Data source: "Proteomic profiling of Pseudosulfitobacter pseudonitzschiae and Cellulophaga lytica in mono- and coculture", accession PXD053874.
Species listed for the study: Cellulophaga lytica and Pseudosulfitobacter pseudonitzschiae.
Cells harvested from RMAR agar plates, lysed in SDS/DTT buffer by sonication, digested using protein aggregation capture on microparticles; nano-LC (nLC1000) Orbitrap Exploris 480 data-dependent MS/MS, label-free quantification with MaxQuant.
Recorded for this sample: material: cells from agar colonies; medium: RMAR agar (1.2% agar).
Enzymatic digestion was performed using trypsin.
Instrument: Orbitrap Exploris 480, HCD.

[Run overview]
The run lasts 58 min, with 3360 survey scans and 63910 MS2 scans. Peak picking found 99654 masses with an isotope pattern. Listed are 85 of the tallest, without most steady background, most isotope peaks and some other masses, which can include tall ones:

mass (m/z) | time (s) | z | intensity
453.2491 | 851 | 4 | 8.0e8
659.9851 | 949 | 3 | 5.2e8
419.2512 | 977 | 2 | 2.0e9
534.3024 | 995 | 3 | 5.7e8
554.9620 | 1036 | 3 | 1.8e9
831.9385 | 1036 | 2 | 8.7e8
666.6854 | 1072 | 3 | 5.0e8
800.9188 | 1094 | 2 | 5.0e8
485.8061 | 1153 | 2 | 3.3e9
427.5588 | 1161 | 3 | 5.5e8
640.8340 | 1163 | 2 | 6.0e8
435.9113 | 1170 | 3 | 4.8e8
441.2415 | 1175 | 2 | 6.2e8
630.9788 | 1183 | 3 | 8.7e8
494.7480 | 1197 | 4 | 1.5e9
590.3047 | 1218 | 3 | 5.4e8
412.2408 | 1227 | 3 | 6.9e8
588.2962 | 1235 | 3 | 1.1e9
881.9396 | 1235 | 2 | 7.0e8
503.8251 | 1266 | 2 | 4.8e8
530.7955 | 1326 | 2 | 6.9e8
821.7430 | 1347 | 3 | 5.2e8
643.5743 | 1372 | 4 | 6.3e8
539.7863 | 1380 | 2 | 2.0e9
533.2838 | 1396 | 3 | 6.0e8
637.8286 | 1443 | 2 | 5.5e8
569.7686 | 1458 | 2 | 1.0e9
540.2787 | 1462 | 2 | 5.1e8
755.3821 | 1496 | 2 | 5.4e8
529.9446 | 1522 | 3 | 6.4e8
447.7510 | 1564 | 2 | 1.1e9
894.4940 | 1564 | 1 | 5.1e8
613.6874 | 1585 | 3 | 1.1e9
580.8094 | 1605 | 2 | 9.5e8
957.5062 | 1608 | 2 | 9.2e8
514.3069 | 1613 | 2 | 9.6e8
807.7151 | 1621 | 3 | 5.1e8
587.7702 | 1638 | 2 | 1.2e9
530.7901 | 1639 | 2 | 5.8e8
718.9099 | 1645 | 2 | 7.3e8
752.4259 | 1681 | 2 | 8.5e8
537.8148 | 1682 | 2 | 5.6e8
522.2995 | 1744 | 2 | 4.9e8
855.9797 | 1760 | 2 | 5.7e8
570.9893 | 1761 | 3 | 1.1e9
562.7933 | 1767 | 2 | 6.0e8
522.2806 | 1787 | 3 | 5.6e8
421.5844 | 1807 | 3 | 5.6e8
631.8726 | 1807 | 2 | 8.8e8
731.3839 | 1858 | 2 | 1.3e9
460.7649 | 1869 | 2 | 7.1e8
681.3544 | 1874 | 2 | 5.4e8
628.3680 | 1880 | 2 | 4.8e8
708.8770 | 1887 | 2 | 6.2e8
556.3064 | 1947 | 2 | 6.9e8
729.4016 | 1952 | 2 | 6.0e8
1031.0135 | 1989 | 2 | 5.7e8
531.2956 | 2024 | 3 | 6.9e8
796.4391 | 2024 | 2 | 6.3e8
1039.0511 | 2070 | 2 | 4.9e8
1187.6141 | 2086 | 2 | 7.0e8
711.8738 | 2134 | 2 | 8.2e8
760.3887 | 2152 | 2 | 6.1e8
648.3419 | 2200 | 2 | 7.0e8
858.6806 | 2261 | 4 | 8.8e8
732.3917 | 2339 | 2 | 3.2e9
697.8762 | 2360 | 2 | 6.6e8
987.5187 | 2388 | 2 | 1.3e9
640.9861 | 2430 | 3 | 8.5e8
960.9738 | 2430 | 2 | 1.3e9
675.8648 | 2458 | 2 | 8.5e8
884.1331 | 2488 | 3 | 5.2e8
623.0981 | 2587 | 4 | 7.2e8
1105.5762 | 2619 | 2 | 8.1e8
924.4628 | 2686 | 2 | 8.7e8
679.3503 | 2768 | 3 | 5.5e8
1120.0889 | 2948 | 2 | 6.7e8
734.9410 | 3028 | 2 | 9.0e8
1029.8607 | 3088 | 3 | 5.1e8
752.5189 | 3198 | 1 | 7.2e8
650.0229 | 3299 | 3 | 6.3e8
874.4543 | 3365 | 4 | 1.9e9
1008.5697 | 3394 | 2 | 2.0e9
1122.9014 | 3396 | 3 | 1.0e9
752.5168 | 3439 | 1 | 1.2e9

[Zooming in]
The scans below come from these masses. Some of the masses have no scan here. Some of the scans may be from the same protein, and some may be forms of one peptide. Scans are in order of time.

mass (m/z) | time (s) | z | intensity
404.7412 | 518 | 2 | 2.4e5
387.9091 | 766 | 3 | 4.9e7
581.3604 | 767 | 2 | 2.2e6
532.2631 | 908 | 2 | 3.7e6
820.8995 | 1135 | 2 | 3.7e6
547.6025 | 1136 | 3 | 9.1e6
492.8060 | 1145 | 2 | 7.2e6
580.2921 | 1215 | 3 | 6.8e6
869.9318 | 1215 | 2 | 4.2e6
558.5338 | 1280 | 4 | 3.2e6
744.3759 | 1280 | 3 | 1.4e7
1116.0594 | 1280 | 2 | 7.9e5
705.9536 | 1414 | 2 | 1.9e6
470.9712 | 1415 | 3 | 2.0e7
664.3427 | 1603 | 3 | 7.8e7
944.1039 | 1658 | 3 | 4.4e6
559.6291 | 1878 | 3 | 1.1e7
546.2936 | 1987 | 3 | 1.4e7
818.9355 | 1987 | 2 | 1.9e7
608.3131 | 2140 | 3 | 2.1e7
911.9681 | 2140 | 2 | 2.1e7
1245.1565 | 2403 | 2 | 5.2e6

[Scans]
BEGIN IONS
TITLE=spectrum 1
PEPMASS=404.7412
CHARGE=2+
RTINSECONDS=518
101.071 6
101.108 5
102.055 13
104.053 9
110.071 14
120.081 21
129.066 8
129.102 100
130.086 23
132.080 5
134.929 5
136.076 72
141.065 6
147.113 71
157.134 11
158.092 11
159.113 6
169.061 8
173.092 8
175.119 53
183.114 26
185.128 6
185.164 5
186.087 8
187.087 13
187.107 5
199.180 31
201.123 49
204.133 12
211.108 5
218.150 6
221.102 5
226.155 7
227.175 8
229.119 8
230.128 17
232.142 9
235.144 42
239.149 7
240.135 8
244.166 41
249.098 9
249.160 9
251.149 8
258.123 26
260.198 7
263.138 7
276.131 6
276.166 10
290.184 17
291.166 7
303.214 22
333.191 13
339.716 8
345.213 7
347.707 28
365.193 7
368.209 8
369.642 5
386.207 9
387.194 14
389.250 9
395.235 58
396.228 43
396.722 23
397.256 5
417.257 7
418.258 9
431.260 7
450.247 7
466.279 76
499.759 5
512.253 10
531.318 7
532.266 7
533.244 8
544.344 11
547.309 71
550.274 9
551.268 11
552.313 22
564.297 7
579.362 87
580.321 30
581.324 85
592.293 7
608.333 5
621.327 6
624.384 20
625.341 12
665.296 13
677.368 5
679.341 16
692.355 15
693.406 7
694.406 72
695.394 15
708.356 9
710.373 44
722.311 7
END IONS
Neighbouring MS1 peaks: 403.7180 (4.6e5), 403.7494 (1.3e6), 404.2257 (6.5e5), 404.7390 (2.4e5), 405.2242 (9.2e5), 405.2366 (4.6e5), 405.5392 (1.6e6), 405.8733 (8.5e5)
What each peak is: no assignments
Leading candidate: no peptide assigned

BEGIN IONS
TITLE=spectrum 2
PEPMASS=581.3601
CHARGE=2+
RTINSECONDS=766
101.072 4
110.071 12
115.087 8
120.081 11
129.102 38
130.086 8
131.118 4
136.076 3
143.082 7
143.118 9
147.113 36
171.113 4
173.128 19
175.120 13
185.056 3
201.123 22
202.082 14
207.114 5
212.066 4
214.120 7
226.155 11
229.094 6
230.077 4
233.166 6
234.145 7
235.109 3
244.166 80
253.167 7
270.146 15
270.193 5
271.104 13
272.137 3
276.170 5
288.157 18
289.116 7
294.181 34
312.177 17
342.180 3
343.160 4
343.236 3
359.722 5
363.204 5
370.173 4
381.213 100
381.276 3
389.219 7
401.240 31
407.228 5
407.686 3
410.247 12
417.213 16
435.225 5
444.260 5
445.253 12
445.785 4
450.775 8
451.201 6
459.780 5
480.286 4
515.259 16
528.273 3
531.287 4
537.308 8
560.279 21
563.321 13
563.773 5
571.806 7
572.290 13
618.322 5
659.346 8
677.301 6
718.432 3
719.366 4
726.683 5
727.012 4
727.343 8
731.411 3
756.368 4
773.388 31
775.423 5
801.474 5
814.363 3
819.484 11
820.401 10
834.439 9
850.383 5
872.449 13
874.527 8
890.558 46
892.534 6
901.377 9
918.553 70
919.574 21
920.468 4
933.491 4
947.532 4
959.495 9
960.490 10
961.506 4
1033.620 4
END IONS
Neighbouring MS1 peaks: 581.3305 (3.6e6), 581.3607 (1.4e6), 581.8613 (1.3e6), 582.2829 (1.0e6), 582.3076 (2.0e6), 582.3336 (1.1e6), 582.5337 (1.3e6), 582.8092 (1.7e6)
What each peak is: y1 +K 147.11, y2 +P 244.17, y3 +V 343.24, y8 892.53, b2 +LR 270.19, b6 718.43, b6 2+ 359.72, b7 +T 819.48, b7 2+ 410.25, b8 +V 918.55, b8 2+ 459.78, y1-H2O 129.10, y1-NH3 130.09, y2-H2O 226.16, b2-NH3 253.17, b7-H2O 801.47, b7-H2O 2+ 401.24, b8-H2O 2+ 450.78, a8 890.56, immonium H 110.07
Leading candidate: LRPHTLTVPK (near certain, 98%)
Protein: Nucleotidyl transferase (Celly_1397, F0RHW0)

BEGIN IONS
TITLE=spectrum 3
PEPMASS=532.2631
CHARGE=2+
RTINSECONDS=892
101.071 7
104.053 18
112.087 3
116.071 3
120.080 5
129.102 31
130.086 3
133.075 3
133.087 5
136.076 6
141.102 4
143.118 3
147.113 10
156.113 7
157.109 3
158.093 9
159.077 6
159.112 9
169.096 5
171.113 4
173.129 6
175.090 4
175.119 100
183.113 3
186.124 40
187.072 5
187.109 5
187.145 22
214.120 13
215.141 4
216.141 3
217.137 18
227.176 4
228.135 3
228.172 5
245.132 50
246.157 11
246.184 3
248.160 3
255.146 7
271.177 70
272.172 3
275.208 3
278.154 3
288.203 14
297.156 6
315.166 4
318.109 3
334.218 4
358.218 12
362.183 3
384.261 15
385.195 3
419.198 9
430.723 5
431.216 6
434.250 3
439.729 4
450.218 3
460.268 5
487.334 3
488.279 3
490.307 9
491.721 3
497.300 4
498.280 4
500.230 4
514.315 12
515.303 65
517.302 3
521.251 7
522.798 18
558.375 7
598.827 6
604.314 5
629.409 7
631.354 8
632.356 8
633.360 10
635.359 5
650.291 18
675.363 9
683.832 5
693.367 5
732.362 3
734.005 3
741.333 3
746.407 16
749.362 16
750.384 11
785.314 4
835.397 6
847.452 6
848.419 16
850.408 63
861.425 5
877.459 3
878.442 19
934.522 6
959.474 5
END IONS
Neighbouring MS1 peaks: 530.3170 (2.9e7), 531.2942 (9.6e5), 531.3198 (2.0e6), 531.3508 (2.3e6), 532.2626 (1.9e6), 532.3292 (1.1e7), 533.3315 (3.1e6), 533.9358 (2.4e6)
What each peak is: y1 +R 175.12, y4 +TNM 521.25, y5 +E 650.29, y6 +V 749.36, y7 +T 850.41, b2 +NV 214.12, b3 +T 315.17, y1-H2O 157.11, y1-NH3 158.09, b3-H2O 297.16, a2 186.12, int TVET 431.22, immonium M 104.05, immonium R-NH3 112.09
Leading candidate: NVTVETNMR (likely, 65%)
Protein: Nucleotidyl transferase (Celly_1397, F0RHW0), if the peptide is right

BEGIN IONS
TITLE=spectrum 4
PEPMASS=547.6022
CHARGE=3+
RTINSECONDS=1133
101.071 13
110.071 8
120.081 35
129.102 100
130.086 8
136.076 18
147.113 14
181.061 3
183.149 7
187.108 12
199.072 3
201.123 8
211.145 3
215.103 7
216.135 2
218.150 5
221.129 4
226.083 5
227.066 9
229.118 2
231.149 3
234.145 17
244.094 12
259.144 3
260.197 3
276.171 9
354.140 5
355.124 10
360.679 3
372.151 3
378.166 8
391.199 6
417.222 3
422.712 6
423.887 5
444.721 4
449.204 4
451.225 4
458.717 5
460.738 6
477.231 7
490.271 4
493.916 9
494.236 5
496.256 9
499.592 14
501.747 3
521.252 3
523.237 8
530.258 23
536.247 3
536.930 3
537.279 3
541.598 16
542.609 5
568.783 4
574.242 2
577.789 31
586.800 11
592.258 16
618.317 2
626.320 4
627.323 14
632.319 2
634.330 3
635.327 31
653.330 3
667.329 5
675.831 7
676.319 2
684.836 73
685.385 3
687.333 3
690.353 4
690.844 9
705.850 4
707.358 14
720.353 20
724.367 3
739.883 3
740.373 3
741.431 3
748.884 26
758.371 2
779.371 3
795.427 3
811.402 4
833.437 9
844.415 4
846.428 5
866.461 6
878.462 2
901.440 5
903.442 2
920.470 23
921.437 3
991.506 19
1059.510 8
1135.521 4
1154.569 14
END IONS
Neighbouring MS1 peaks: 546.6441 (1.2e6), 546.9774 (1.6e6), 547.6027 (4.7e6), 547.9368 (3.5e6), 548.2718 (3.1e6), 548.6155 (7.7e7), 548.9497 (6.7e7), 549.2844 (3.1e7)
What each peak is: y1 +K 147.11, y2 +A 218.15, y4 +MC[+71.0371] 523.24, y6 +AI 707.36, y7 +H 844.42, y7 2+ 422.71, y8 +G 901.44, y8 2+ 451.23, y9 2+ +T 501.75, y10 +G 1059.51, y10 2+ 530.26, y11 2+ +L 586.80, y12 2+ +P 635.33, y12 3+ 423.89, b2 +QD 244.09, b3 +Q 372.15, y1-H2O 129.10, y1-NH3 130.09, y2-NH3 201.12, y10-H2O 2+ 521.25, y11-H2O 2+ 577.79, y12-H2O 2+ 626.32, y13-H2O 2+ 690.35, y13-NH3 2+ 690.84, b2-H2O 226.08, b2-NH3 227.07, b3-H2O 354.14, b3-NH3 355.12, b8-H2O 779.37, b9-H2O 2+ 458.72, b10-H2O 2+ 494.24, a1 101.07, p-H2O 3+ 541.60, immonium H 110.07
Leading candidate: QDQPLGTGHAIMC[+71.0371]AK (very likely, 90%)
Protein: Nucleotidyl transferase (Celly_1397, F0RHW0)

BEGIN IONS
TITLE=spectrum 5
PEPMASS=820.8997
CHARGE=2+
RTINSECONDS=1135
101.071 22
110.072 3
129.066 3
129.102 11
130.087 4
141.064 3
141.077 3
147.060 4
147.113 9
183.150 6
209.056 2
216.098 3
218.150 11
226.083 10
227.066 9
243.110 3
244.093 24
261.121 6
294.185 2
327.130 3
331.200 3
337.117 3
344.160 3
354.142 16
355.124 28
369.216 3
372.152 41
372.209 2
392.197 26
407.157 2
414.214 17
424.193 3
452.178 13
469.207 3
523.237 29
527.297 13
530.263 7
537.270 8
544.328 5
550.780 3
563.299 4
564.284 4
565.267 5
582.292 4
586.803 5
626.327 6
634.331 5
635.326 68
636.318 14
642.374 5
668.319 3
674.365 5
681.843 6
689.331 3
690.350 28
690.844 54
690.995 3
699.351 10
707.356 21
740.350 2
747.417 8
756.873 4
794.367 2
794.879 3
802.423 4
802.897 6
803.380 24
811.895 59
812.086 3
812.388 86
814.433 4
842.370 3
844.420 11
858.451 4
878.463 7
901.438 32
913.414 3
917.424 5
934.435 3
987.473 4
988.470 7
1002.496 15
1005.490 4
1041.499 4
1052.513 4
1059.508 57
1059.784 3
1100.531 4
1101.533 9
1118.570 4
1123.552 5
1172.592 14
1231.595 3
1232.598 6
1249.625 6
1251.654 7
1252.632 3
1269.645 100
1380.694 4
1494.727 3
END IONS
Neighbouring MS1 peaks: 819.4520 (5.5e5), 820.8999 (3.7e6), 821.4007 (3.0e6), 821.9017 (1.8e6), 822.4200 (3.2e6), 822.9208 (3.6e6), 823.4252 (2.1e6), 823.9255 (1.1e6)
The same neutral mass as scan 4, in a different charge state and at about the same time. The peaks in common include that scan's y4, y6, y7, y8, y10, y10 2+, y11 2+ and y12 2+.
What each peak is: y1 +K 147.11, y2 +A 218.15, y3 +C[+71.0371] 392.20, y4 +M 523.24, y5 +I 636.32, y6 +A 707.36, y7 +H 844.42, y8 +G 901.44, y9 +T 1002.50, y10 +G 1059.51, y10 2+ 530.26, y11 +L 1172.59, y11 2+ 586.80, y12 +P 1269.65, y12 2+ 635.33, y13 2+ +Q 699.35, y14 2+ +D 756.87, b2 +QD 244.09, b3 +Q 372.15, b4 +P 469.21, b5 +L 582.29, b7 +GT 740.35, b9 +GH 934.44, b10 +A 1005.49, b11 +I 1118.57, y1-H2O 129.10, y1-NH3 130.09, y10-H2O 1041.50, y12-H2O 1251.65, y12-NH3 1252.63, y12-H2O 2+ 626.33, y13-NH3 1380.69, y13-H2O 2+ 690.35, y13-NH3 2+ 690.84, y14-H2O 1494.73, b2-H2O 226.08, b2-NH3 227.07, b3-H2O 354.14, b3-NH3 355.12, b4-NH3 452.18, b5-H2O 564.28, b5-NH3 565.27, b9-NH3 917.42, b10-H2O 987.47, b11-H2O 1100.53, b11-NH3 1101.53, b11-H2O 2+ 550.78, b12-H2O 1231.60, a1 101.07, a2 216.10, a3 344.16, p-H2O 2+ 811.90, p-NH3 2+ 812.39, int PLGT 369.22, immonium H 110.07
Leading candidate: QDQPLGTGHAIMC[+71.0371]AK (very likely, 90%)
Protein: Nucleotidyl transferase (Celly_1397, F0RHW0)

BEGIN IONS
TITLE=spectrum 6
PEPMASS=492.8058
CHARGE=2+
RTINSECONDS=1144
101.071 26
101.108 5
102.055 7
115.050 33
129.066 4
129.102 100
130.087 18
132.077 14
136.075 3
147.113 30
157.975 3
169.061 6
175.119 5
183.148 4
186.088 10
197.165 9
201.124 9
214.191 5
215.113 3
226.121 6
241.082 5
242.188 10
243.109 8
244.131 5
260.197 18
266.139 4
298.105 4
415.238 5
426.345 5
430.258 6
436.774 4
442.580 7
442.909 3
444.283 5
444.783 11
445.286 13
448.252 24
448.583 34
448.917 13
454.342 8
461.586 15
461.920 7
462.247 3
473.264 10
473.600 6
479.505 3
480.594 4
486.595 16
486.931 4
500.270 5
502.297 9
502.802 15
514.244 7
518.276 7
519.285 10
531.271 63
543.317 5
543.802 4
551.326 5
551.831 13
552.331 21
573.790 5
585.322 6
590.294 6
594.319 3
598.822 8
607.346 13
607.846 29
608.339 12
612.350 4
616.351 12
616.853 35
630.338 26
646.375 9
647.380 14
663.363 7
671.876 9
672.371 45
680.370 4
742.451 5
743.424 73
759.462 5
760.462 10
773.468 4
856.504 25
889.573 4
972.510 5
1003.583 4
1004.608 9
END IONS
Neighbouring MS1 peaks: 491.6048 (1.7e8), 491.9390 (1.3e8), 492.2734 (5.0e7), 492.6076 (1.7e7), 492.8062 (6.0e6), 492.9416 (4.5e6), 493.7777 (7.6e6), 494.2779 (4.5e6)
What each peak is: y1 +R 175.12, y5 531.27, y5 2+ 266.14, y6 +V 630.34, y7 +I 743.42, y8 +I 856.50, b2 +KI 242.19, b4 +IV 454.34, y2-NH3 215.11, y5-NH3 514.24, a1 101.11, a2 214.19, a4 426.35
Leading candidate: KIIVPMAGR (very likely, 85%)
Protein: Nucleotidyl transferase (Celly_1397, F0RHW0)

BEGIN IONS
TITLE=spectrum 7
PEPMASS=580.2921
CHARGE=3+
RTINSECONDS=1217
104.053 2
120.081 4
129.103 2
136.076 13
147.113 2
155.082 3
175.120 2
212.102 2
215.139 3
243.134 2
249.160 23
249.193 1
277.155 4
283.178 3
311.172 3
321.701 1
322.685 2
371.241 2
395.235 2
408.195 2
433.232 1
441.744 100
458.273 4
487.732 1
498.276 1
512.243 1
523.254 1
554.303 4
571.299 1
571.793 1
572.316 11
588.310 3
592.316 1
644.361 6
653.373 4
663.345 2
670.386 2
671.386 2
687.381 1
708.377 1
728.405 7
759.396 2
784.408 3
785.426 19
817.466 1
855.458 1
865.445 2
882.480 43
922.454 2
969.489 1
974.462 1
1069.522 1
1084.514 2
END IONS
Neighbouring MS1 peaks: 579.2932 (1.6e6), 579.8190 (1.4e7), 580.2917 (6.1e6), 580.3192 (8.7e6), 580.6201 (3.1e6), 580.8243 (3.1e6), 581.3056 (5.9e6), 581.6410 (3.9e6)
What each peak is: y1 +K 147.11, y5 554.30, y6 +V 653.37, y7 +M 784.41, y8 +A 855.46, y9 +N 969.49, y10 +D 1084.51, b2 +IE 243.13, y1-H2O 129.10, a2 215.14, immonium M 104.05
Leading candidate: IENANLDNAMVGNHVK (very likely, 90%)
Protein: Nucleotidyl transferase (Celly_1397, F0RHW0)
Probably co-isolated: YIPGGVNSPVR, charge 2, m/z 579.82; its peaks: y1 175.12, b2 277.16, y3 371.24, y4 458.27, y5 572.32, y6 671.39, y7 728.41, y8 785.43, y9 882.48

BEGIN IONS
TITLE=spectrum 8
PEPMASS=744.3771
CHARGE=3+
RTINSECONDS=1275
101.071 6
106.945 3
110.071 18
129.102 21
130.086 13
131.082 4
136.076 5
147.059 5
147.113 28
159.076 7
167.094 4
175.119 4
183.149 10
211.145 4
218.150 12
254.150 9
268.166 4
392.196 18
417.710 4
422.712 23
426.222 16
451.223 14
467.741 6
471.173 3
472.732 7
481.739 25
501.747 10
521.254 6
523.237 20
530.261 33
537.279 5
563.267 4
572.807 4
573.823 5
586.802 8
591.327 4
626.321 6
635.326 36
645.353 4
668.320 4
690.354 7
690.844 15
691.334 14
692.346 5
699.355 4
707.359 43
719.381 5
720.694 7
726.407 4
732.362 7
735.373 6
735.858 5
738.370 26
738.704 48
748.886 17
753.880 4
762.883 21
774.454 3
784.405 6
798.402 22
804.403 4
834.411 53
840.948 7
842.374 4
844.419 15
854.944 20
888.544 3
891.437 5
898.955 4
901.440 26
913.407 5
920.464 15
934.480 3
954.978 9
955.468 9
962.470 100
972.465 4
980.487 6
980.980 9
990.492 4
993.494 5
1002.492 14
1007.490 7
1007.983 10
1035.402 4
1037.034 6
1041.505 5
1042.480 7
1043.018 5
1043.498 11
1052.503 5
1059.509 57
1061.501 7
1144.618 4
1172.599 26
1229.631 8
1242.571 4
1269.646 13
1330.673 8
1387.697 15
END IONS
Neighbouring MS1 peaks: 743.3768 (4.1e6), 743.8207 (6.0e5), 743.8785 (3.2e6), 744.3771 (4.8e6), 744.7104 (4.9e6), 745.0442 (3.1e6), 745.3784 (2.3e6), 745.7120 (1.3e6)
Compared with scan 5, the neutral mass is about 590.32 Da heavier. Recurring here: that scan's y4, y6, y7, y8, y9, y12, y12 2+ and y13 2+. Moved by the same mass: scan 5's b2 to 834.41 (b7 here), b3 to 962.47 (b8 here), b5 to 1172.60 (b10 here), b7 to 1330.67 (b12 here).
What each peak is: y1 +K 147.11, y2 +A 218.15, y3 +C[+71.0371] 392.20, y4 +M 523.24, y6 +AI 707.36, y7 +H 844.42, y7 2+ 422.71, y8 +G 901.44, y8 2+ 451.22, y9 +T 1002.49, y9 2+ 501.75, y12 +PLG 1269.65, y12 2+ 635.33, y13 2+ +Q 699.36, y16 2+ +RQD 898.96, y17 2+ +Y 980.49, y18 2+ +I 1037.03, y19 3+ +S 720.69, b2 +AS 159.08, b5 +IYR 591.33, b6 +Q 719.38, b7 +D 834.41, b7 2+ 417.71, b8 +Q 962.47, b8 2+ 481.74, b9 2+ +P 530.26, b10 +L 1172.60, b10 2+ 586.80, b11 +G 1229.63, b12 +T 1330.67, b13 +G 1387.70, b14 2+ +H 762.88, b15 2+ +A 798.40, b16 2+ +I 854.94, b17 2+ +M 920.46, b18 2+ +C[+71.0371] 1007.49, y1-H2O 129.10, y1-NH3 130.09, y12-H2O 2+ 626.32, y13-H2O 2+ 690.35, y13-NH3 2+ 690.84, b3-H2O 254.15, b8-H2O 2+ 472.73, b9-H2O 1041.51, b14-H2O 2+ 753.88, a2 131.08, a8 934.48, a10 1144.62, p-H2O 3+ 738.37, p-NH3 3+ 738.70, int PL-CO 183.15, int PL 211.15, int PLG 268.17, immonium Q 101.07, immonium H 110.07, immonium Y 136.08, y17 2+ isotope 980.98, b18 2+ isotope 1007.98
Leading candidate: ASIYRQDQPLGTGHAIMC[+71.0371]AK (very likely, 90%)
Protein: Nucleotidyl transferase (Celly_1397, F0RHW0)

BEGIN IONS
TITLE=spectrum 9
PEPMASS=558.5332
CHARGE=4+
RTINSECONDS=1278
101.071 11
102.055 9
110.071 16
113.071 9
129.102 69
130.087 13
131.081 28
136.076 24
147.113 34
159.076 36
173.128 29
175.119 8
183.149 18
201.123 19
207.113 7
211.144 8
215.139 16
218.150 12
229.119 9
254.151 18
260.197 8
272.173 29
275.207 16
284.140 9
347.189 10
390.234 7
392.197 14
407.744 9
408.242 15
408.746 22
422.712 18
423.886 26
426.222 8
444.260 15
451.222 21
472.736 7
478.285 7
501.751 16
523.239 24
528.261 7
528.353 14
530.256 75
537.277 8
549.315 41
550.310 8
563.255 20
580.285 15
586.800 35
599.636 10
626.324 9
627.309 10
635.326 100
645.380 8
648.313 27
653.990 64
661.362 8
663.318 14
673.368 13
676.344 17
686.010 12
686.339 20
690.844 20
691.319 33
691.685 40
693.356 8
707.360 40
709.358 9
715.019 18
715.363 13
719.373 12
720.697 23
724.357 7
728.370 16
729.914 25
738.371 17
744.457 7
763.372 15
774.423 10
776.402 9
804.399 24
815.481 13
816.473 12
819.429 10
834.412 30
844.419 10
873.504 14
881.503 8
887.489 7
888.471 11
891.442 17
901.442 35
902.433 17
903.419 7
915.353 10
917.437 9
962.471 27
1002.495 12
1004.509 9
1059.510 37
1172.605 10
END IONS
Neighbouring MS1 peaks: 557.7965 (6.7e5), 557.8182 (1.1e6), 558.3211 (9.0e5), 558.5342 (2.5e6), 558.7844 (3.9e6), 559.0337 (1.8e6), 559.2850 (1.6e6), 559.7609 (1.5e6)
The same neutral mass as scan 8, at another charge and at about the same time. Shared peaks include that scan's y7, y7 2+, y8, y8 2+, y9, y9 2+, y12 2+ and y19 3+.
What each peak is: y1 +K 147.11, y2 +A 218.15, y3 +C[+71.0371] 392.20, y4 +M 523.24, y6 +AI 707.36, y7 +H 844.42, y7 2+ 422.71, y8 +G 901.44, y8 2+ 451.22, y9 +T 1002.50, y9 2+ 501.75, y12 2+ +PLG 635.33, y12 3+ 423.89, y16 3+ 599.64, y17 3+ +Y 653.99, y18 3+ +I 691.69, y19 3+ +S 720.70, b2 +AS 159.08, b7 834.41, b8 +Q 962.47, b10 +PL 1172.61, b10 2+ 586.80, y1-H2O 129.10, y1-NH3 130.09, y2-NH3 201.12, y12-H2O 2+ 626.32, y13-NH3 2+ 690.84, b3-H2O 254.15, b8-H2O 2+ 472.74, a2 131.08, int PL-CO 183.15, int PL 211.14, int YRQD 563.26, immonium Q 101.07, immonium H 110.07, immonium Y 136.08
Leading candidate: ASIYRQDQPLGTGHAIMC[+71.0371]AK (very likely, 90%)
Protein: Nucleotidyl transferase (Celly_1397, F0RHW0)

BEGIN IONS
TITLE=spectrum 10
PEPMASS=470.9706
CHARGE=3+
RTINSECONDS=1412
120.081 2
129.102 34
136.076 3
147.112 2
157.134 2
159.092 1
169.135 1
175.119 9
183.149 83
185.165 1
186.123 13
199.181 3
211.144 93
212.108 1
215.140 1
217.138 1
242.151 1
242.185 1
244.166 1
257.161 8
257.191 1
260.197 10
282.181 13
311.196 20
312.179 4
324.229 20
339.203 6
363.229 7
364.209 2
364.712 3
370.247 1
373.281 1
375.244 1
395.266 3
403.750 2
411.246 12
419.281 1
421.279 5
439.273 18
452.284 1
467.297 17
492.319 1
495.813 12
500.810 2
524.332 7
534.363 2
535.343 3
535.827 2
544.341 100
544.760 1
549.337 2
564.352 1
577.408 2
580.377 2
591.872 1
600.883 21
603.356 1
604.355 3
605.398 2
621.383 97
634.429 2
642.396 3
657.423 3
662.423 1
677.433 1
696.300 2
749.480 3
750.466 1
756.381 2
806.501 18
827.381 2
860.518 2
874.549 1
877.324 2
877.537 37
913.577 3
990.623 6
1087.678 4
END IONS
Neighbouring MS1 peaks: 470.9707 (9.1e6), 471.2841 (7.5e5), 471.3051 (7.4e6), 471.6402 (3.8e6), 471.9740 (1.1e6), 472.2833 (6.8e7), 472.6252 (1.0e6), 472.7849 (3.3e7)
What each peak is: y1 +R 175.12, y2 +H 312.18, y3 +V 411.25, y4 +I 524.33, y5 +P 621.38, y5 2+ 311.20, y6 +K 749.48, y6 2+ 375.24, y7 +G 806.50, y7 2+ 403.75, y8 +A 877.54, y8 2+ 439.27, y9 +I 990.62, y9 2+ 495.81, y10 +P 1087.68, y10 2+ 544.34, y10 3+ 363.23, y11 2+ +I 600.88, y12 2+ +L 657.42, b2 +PL 211.14, b3 +I 324.23, b4 +P 421.28, b5 +I 534.36, b6 +A 605.40, b7 +G 662.42, y5-NH3 604.36, y8-NH3 860.52, y10-NH3 2+ 535.83, b10-NH3 2+ 492.32, a2 183.15, a6 577.41, a7 634.43, int GK 186.12, int IAG 242.15, int AGK 257.16, int PIA 282.18, int PIAG 339.20, int IAGK 370.25, int IPIA 395.27, int PIAGK 467.30, int PIAGKP 564.35
Leading candidate: PLIPIAGKPIVHR (near certain, 99%)
Protein: Nucleotidyl transferase (Celly_1397, F0RHW0)

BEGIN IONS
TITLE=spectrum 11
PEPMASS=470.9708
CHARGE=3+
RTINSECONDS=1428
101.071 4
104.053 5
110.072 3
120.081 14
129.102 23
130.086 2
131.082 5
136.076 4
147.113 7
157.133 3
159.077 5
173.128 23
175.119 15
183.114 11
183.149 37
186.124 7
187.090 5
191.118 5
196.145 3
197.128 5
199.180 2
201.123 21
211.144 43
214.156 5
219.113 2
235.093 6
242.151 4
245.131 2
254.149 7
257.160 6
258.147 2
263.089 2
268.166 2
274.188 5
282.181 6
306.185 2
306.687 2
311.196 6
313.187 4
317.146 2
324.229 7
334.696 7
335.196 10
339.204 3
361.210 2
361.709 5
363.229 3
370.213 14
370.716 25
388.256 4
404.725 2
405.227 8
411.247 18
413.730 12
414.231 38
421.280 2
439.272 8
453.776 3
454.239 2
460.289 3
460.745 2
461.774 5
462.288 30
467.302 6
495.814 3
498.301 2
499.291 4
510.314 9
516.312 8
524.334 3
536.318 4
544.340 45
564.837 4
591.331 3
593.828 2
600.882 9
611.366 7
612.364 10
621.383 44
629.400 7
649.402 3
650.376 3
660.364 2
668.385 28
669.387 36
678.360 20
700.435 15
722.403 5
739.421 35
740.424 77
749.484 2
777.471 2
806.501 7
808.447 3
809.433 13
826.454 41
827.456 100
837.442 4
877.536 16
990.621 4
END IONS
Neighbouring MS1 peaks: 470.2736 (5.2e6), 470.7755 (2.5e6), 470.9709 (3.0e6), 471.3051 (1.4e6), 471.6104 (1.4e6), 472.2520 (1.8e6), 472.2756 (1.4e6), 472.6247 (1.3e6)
The same precursor as scan 10 and at about the same time. The peaks in common include scan 10's y7, y8, y8 2+, y9, y9 2+, y10 2+, y10 3+ and y11 2+.
What each peak is: y1 +R 175.12, y3 +VH 411.25, y4 +I 524.33, y5 +P 621.38, y5 2+ 311.20, y6 +K 749.48, y7 +G 806.50, y8 +A 877.54, y8 2+ 439.27, y9 +I 990.62, y9 2+ 495.81, y10 2+ +P 544.34, y10 3+ 363.23, y11 2+ +I 600.88, b2 +PL 211.14, b3 +I 324.23, b4 +P 421.28, a2 183.15, int IAG 242.15, int AGK 257.16, int PIA 282.18, int PIAG 339.20, int PIAGK 467.30, immonium H 110.07
Leading candidate: PLIPIAGKPIVHR (very likely, 95%)
Protein: Nucleotidyl transferase (Celly_1397, F0RHW0)

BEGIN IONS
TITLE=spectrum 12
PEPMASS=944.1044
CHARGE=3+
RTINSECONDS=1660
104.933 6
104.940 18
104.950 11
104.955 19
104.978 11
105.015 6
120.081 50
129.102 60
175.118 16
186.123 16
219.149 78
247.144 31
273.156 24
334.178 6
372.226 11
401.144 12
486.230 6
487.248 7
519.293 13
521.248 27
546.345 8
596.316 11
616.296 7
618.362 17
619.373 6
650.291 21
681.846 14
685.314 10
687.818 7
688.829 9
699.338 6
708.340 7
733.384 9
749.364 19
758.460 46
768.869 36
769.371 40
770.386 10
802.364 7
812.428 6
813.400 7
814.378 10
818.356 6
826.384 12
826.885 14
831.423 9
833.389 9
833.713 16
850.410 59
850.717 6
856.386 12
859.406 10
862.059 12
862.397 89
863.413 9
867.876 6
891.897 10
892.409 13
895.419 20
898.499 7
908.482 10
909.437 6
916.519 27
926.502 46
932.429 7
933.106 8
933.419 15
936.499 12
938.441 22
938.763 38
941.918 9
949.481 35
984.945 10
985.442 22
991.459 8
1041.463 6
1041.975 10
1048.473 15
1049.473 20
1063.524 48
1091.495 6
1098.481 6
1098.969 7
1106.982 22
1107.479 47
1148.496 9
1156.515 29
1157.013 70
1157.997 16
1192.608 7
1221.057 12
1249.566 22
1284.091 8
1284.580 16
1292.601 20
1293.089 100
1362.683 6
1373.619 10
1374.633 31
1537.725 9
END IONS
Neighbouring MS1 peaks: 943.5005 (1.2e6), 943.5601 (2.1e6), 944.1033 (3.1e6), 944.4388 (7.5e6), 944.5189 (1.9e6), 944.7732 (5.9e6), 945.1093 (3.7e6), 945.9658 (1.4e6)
What each peak is: y1 +R 175.12, y4 +TNM 521.25, y5 +E 650.29, y6 +V 749.36, y7 +T 850.41, y8 +V 949.48, y9 +N 1063.52, y10 2+ +K 596.32, y12 +GN 1362.68, y12 2+ 681.85, y13 2+ +C[+71.0371] 768.87, y14 2+ +D 826.38, y15 2+ +M 891.90, y16 2+ +W 984.95, y17 2+ +E 1049.47, y18 2+ +D 1106.98, y19 2+ +V 1156.52, y22 2+ +SGK 1292.60, y22 3+ 862.06, b2 +FV 247.14, b3 +S 334.18, b5 +GK 519.29, b6 +V 618.36, b7 +D 733.38, b18 2+ 1041.46, y7-NH3 833.39, y18-NH3 2+ 1098.48, y22-NH3 2+ 1284.09, a2 219.15, p-NH3 3+ 938.44, int SGK 273.16, int VSGK 372.23, immonium F 120.08, y13 2+ isotope 769.37, y14 2+ isotope 826.89, y16 2+ isotope 985.44, y18 2+ isotope 1107.48, y19 2+ isotope 1157.01
Leading candidate: FVSGKVDEWMDC[+71.0371]GNKNVTVETNMR (very likely, 90%)
Protein: Nucleotidyl transferase (Celly_1397, F0RHW0)

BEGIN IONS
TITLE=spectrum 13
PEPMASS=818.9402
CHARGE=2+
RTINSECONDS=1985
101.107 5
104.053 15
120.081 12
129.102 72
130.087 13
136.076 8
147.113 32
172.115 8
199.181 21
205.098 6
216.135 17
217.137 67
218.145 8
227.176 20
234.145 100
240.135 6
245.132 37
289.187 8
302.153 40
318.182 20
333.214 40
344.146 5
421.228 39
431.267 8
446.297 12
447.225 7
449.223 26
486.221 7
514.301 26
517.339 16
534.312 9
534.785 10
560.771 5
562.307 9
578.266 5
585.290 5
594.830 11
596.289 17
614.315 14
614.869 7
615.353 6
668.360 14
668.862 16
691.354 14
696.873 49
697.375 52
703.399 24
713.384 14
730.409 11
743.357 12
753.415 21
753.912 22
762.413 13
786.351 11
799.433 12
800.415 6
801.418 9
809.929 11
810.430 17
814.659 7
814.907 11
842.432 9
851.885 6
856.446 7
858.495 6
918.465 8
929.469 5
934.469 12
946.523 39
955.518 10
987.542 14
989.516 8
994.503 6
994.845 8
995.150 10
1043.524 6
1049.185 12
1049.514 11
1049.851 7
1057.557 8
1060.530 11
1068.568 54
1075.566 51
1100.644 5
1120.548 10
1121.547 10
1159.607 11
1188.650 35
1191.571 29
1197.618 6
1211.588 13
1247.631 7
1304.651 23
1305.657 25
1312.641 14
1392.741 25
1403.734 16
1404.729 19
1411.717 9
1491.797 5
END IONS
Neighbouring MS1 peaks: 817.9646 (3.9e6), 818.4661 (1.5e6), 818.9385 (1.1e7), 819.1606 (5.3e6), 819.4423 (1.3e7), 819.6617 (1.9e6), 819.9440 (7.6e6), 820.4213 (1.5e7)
What each peak is: y1 +K 147.11, y2 +S 234.15, y3 +V 333.21, y4 +L 446.30, y5 +A 517.34, y7 +GE 703.40, y9 +KD 946.52, y10 +E 1075.57, y11 +L 1188.65, y11 2+ 594.83, y12 2+ +F 668.36, y13 +G 1392.74, y13 2+ 696.87, y14 2+ +L 753.42, b2 +ML 245.13, b3 +G 302.15, b4 +F 449.22, b5 +L 562.31, b6 +E 691.35, b8 +KD 934.47, b10 2+ +GE 560.77, b11 +A 1191.57, b11 2+ 596.29, b12 +L 1304.65, b13 +V 1403.73, y1-H2O 129.10, y1-NH3 130.09, y2-H2O 216.14, y8-H2O 800.42, y10-H2O 1057.56, a2 217.14, a4 421.23, a5 534.31, p-H2O 2+ 809.93, p-NH3 2+ 810.43, int GF 205.10, int LGF 318.18, int LGFL 431.27, int GFLE 447.23, immonium K 101.11, immonium M 104.05, immonium F 120.08, y12 2+ isotope 668.86, y13 2+ isotope 697.38, y14 2+ isotope 753.91, b12 isotope 1305.66, b13 isotope 1404.73
Leading candidate: MLGFLEKDGEALVSK (near certain, 99%)
Protein: Nucleotidyl transferase (Celly_1397, F0RHW0)

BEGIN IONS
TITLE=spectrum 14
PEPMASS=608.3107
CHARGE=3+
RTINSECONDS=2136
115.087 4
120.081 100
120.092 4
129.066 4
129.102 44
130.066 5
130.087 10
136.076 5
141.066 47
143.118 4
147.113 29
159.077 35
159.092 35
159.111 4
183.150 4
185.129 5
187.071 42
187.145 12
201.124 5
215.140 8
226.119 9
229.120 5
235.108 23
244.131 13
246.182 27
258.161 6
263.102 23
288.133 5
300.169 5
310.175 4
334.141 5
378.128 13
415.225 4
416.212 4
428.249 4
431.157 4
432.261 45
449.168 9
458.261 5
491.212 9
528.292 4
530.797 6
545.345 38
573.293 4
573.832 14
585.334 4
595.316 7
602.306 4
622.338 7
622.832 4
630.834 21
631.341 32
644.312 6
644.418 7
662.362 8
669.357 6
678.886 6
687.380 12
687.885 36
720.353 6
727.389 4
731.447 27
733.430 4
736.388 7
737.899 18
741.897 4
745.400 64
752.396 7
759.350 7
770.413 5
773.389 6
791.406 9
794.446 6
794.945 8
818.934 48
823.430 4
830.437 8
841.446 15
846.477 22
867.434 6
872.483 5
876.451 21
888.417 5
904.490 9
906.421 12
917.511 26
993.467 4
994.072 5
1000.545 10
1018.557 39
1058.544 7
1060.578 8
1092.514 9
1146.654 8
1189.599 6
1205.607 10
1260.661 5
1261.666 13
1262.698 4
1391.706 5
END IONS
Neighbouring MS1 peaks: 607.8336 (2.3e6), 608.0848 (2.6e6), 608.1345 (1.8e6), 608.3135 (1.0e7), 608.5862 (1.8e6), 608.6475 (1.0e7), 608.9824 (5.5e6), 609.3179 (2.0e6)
What each peak is: y1 +K 147.11, y2 +V 246.18, y3 +W 432.26, y4 +I 545.35, y5 +V 644.42, y6 +S 731.45, y7 +D 846.48, y8 +A 917.51, y9 +T 1018.56, y10 +K 1146.65, y10 2+ 573.83, y11 2+ +D 631.34, y12 2+ +L 687.89, y13 2+ +D 745.40, y14 2+ +F 818.93, y15 2+ +D 876.45, b2 +AD 187.07, b3 +F 334.14, b4 +D 449.17, b8 906.42, y1-H2O 129.10, y1-NH3 130.09, y7-NH3 2+ 415.23, y9-H2O 1000.55, y11-H2O 2+ 622.34, y11-NH3 2+ 622.83, y12-H2O 2+ 678.89, y13-H2O 2+ 736.39, b4-H2O 431.16, b8-H2O 888.42, a2 159.08, p-H2O 3+ 602.31, int DL-CO 201.12, int DL 229.12, int DF-CO 235.11, int DK 244.13, int DF 263.10, int IW 300.17, int DFD 378.13, int DKTA 416.21, int LDKT 458.26, int DFDL 491.21, immonium F 120.08, immonium W 159.09
Leading candidate: ADFDLDKTADSVIWVK (very likely, 90%)
Protein: Nucleotidyl transferase (Celly_1397, F0RHW0)

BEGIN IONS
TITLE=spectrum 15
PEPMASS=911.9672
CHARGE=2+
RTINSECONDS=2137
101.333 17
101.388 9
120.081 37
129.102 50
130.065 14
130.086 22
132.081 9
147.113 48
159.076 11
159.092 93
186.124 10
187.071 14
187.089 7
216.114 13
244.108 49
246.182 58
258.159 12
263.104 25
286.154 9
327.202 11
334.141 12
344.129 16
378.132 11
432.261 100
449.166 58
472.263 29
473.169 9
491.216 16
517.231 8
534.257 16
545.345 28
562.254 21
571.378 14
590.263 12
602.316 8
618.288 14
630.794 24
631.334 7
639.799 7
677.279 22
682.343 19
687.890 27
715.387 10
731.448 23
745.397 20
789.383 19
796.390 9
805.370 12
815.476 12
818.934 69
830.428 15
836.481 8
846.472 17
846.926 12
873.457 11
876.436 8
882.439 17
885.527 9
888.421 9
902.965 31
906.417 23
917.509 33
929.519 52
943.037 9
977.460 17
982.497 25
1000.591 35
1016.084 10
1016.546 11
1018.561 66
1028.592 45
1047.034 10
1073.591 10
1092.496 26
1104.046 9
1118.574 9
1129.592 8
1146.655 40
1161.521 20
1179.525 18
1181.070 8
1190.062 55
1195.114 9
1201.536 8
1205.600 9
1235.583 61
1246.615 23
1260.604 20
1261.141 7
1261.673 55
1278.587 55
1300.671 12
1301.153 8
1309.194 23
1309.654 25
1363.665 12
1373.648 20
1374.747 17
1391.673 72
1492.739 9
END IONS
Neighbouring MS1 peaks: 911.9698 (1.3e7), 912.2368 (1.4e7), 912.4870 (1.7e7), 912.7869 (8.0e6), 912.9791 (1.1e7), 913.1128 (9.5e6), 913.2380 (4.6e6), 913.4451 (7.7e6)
The same neutral mass as scan 14, at another charge and at about the same time. Recurring here: that scan's y7, y8, y9, y10, y12 2+, y13 2+, y14 2+ and y15 2+.
What each peak is: y1 +K 147.11, y2 +V 246.18, y3 +W 432.26, y4 +I 545.35, y6 +SV 731.45, y7 +D 846.47, y8 +A 917.51, y9 +T 1018.56, y10 +K 1146.66, y11 +D 1261.67, y12 +L 1374.75, y12 2+ 687.89, y13 2+ +D 745.40, y14 2+ +F 818.93, y15 2+ +D 876.44, b2 +AD 187.07, b3 +F 334.14, b4 +D 449.17, b5 +L 562.25, b6 +D 677.28, b7 +K 805.37, b8 +T 906.42, b9 +A 977.46, b10 +D 1092.50, b11 +S 1179.53, b11 2+ 590.26, b12 +V 1278.59, b12 2+ 639.80, b13 +I 1391.67, b14 2+ +W 789.38, y1-H2O 129.10, y1-NH3 130.09, b8-H2O 888.42, b11-H2O 1161.52, b12-H2O 2+ 630.79, b13-H2O 1373.65, a2 159.08, a5 534.26, p-H2O 2+ 902.97, int WV-CO 258.16, int DF 263.10, int WV 286.15, int DFD 378.13, int DFDL 491.22, immonium F 120.08, immonium W 159.09
Leading candidate: ADFDLDKTADSVIWVK (near certain, 99%)
Protein: Nucleotidyl transferase (Celly_1397, F0RHW0)

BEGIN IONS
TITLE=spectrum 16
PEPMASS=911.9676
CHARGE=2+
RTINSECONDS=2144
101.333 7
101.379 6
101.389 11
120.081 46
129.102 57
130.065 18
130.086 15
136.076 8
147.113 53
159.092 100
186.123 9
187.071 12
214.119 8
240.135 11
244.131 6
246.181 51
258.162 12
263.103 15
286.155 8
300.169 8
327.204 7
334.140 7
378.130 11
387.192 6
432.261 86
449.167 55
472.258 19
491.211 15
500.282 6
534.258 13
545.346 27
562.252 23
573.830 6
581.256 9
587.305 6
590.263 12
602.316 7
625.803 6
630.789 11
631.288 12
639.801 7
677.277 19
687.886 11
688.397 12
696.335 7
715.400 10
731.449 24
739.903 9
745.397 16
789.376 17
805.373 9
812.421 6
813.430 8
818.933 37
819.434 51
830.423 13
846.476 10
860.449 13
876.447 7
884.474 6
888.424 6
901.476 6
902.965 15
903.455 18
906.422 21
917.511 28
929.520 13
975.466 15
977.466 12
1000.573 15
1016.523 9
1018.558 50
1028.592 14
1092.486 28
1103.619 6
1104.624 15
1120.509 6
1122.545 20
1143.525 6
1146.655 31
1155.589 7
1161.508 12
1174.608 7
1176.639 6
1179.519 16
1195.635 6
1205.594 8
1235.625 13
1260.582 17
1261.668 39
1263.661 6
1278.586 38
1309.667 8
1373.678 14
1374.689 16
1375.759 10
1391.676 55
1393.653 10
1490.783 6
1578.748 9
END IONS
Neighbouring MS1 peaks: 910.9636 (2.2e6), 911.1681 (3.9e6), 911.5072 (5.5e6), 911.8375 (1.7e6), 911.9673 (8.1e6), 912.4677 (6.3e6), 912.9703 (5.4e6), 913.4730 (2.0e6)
The same precursor as scan 15 and at about the same time. Shared peaks include scan 15's y7, y8, y9, y10, y12 2+, y13 2+, y14 2+ and y15 2+.
What each peak is: y1 +K 147.11, y2 +V 246.18, y3 +W 432.26, y4 +I 545.35, y6 +SV 731.45, y7 +D 846.48, y8 +A 917.51, y9 +T 1018.56, y10 +K 1146.66, y10 2+ 573.83, y12 2+ +LD 687.89, y13 2+ +D 745.40, y14 2+ +F 818.93, y15 2+ +D 876.45, b2 +AD 187.07, b3 +F 334.14, b4 +D 449.17, b5 +L 562.25, b6 +D 677.28, b7 +K 805.37, b8 +T 906.42, b9 +A 977.47, b10 +D 1092.49, b11 +S 1179.52, b11 2+ 590.26, b12 +V 1278.59, b12 2+ 639.80, b13 +I 1391.68, b13 2+ 696.34, b14 2+ +W 789.38, y1-H2O 129.10, y1-NH3 130.09, b11-H2O 1161.51, b11-H2O 2+ 581.26, b12-H2O 1260.58, b12-H2O 2+ 630.79, b12-NH3 2+ 631.29, a5 534.26, p-H2O 2+ 902.97, p-NH3 2+ 903.46, int DK 244.13, int WV-CO 258.16, int DF 263.10, int WV 286.16, int IW 300.17, int DFD 378.13, int DFDL 491.21, immonium F 120.08, immonium W 159.09, y14 2+ isotope 819.43
Leading candidate: ADFDLDKTADSVIWVK (near certain, 99%)
Protein: Nucleotidyl transferase (Celly_1397, F0RHW0)

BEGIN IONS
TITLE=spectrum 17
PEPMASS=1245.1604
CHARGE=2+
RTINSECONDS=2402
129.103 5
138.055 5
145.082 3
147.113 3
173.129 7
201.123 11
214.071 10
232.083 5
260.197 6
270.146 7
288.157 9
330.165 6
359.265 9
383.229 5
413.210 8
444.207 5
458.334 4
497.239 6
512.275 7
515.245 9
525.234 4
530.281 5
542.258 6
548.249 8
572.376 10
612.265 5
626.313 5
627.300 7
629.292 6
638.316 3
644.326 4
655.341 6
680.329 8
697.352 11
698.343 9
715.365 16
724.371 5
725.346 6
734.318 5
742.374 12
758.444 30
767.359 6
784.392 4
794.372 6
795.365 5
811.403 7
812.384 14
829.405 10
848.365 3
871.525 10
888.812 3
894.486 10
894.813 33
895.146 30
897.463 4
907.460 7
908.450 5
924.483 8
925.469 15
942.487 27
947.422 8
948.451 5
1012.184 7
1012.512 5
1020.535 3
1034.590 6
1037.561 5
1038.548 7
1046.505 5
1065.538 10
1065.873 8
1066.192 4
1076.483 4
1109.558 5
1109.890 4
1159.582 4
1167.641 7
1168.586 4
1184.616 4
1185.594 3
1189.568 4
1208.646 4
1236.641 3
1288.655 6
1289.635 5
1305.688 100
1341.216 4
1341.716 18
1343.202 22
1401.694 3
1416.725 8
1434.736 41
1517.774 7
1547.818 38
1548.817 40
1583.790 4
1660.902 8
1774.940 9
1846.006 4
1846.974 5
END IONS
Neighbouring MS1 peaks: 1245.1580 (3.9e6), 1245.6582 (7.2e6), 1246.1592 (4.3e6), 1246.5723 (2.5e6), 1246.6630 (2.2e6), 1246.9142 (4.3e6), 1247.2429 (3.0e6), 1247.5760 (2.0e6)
What each peak is: y1 +K 147.11, y2 +L 260.20, y3 +V 359.27, y4 +V 458.33, y5 +N 572.38, y7 +GE 758.44, y8 +I 871.53, y9 +Y 1034.59, y10 +C[+71.0371] 1208.65, y11 +P 1305.69, y12 +E 1434.74, y13 +I 1547.82, y14 +I 1660.90, y15 +N 1774.94, b3 +SVT 288.16, b5 +LE 530.28, b6 +N 644.33, b7 +A 715.37, b8 +N 829.41, b9 +I 942.49, b11 +IE 1184.62, y1-H2O 129.10, y11-NH3 1288.66, y12-H2O 1416.73, b3-H2O 270.15, b4-H2O 383.23, b5-H2O 512.28, b6-H2O 626.31, b6-NH3 627.30, b7-H2O 697.35, b7-NH3 698.34, b8-H2O 811.40, b8-NH3 812.38, b9-H2O 924.48, b9-NH3 925.47, b10-H2O 1037.56, b10-NH3 1038.55, p-NH3 2+ 1236.64, int VT-CO 173.13, int VT 201.12, int PC[+71.0371]YIGE 734.32, y13 isotope 1548.82
Leading candidate: SVTLENANIIEPC[+71.0371]YIGENVVLK (very likely, 90%)
Protein: Nucleotidyl transferase (Celly_1397, F0RHW0)

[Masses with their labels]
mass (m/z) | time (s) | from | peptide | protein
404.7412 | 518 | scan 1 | unassigned | -
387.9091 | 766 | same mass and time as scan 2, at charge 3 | LRPHTLTVPK | Nucleotidyl transferase (F0RHW0)
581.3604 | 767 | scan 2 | LRPHTLTVPK | Nucleotidyl transferase (F0RHW0)
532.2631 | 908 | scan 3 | NVTVETNMR (uncertain) | Nucleotidyl transferase (F0RHW0), if the peptide is right
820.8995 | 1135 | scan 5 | QDQPLGTGHAIMC[+71.0371]AK | Nucleotidyl transferase (F0RHW0)
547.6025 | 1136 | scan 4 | QDQPLGTGHAIMC[+71.0371]AK | Nucleotidyl transferase (F0RHW0)
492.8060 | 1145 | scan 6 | KIIVPMAGR | Nucleotidyl transferase (F0RHW0)
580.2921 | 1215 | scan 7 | IENANLDNAMVGNHVK | Nucleotidyl transferase (F0RHW0)
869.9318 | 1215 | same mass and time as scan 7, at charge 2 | IENANLDNAMVGNHVK | Nucleotidyl transferase (F0RHW0)
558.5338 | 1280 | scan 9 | ASIYRQDQPLGTGHAIMC[+71.0371]AK | Nucleotidyl transferase (F0RHW0)
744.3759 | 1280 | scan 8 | ASIYRQDQPLGTGHAIMC[+71.0371]AK | Nucleotidyl transferase (F0RHW0)
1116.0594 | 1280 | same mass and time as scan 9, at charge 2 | ASIYRQDQPLGTGHAIMC[+71.0371]AK | Nucleotidyl transferase (F0RHW0)
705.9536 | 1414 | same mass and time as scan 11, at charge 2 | PLIPIAGKPIVHR | Nucleotidyl transferase (F0RHW0)
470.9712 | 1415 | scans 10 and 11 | PLIPIAGKPIVHR | Nucleotidyl transferase (F0RHW0)
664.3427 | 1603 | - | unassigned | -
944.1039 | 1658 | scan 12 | FVSGKVDEWMDC[+71.0371]GNKNVTVETNMR | Nucleotidyl transferase (F0RHW0)
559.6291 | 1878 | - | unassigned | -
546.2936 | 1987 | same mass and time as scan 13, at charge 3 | MLGFLEKDGEALVSK | Nucleotidyl transferase (F0RHW0)
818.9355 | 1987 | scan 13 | MLGFLEKDGEALVSK | Nucleotidyl transferase (F0RHW0)
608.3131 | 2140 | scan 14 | ADFDLDKTADSVIWVK | Nucleotidyl transferase (F0RHW0)
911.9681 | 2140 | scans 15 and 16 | ADFDLDKTADSVIWVK | Nucleotidyl transferase (F0RHW0)
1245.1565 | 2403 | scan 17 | SVTLENANIIEPC[+71.0371]YIGENVVLK | Nucleotidyl transferase (F0RHW0)

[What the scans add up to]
- Scans 2, 4, 5, 6, 7, 8, 9, 10, 11, 12, 13, 14, 15, 16 and 17: 10 peptides of Nucleotidyl transferase (Celly_1397, F0RHW0). These scans cover residues 2-10, 14-36, 81-100, 118-133, 214-274 and 306-321 of its 338 residues. Scan 3 may belong here too.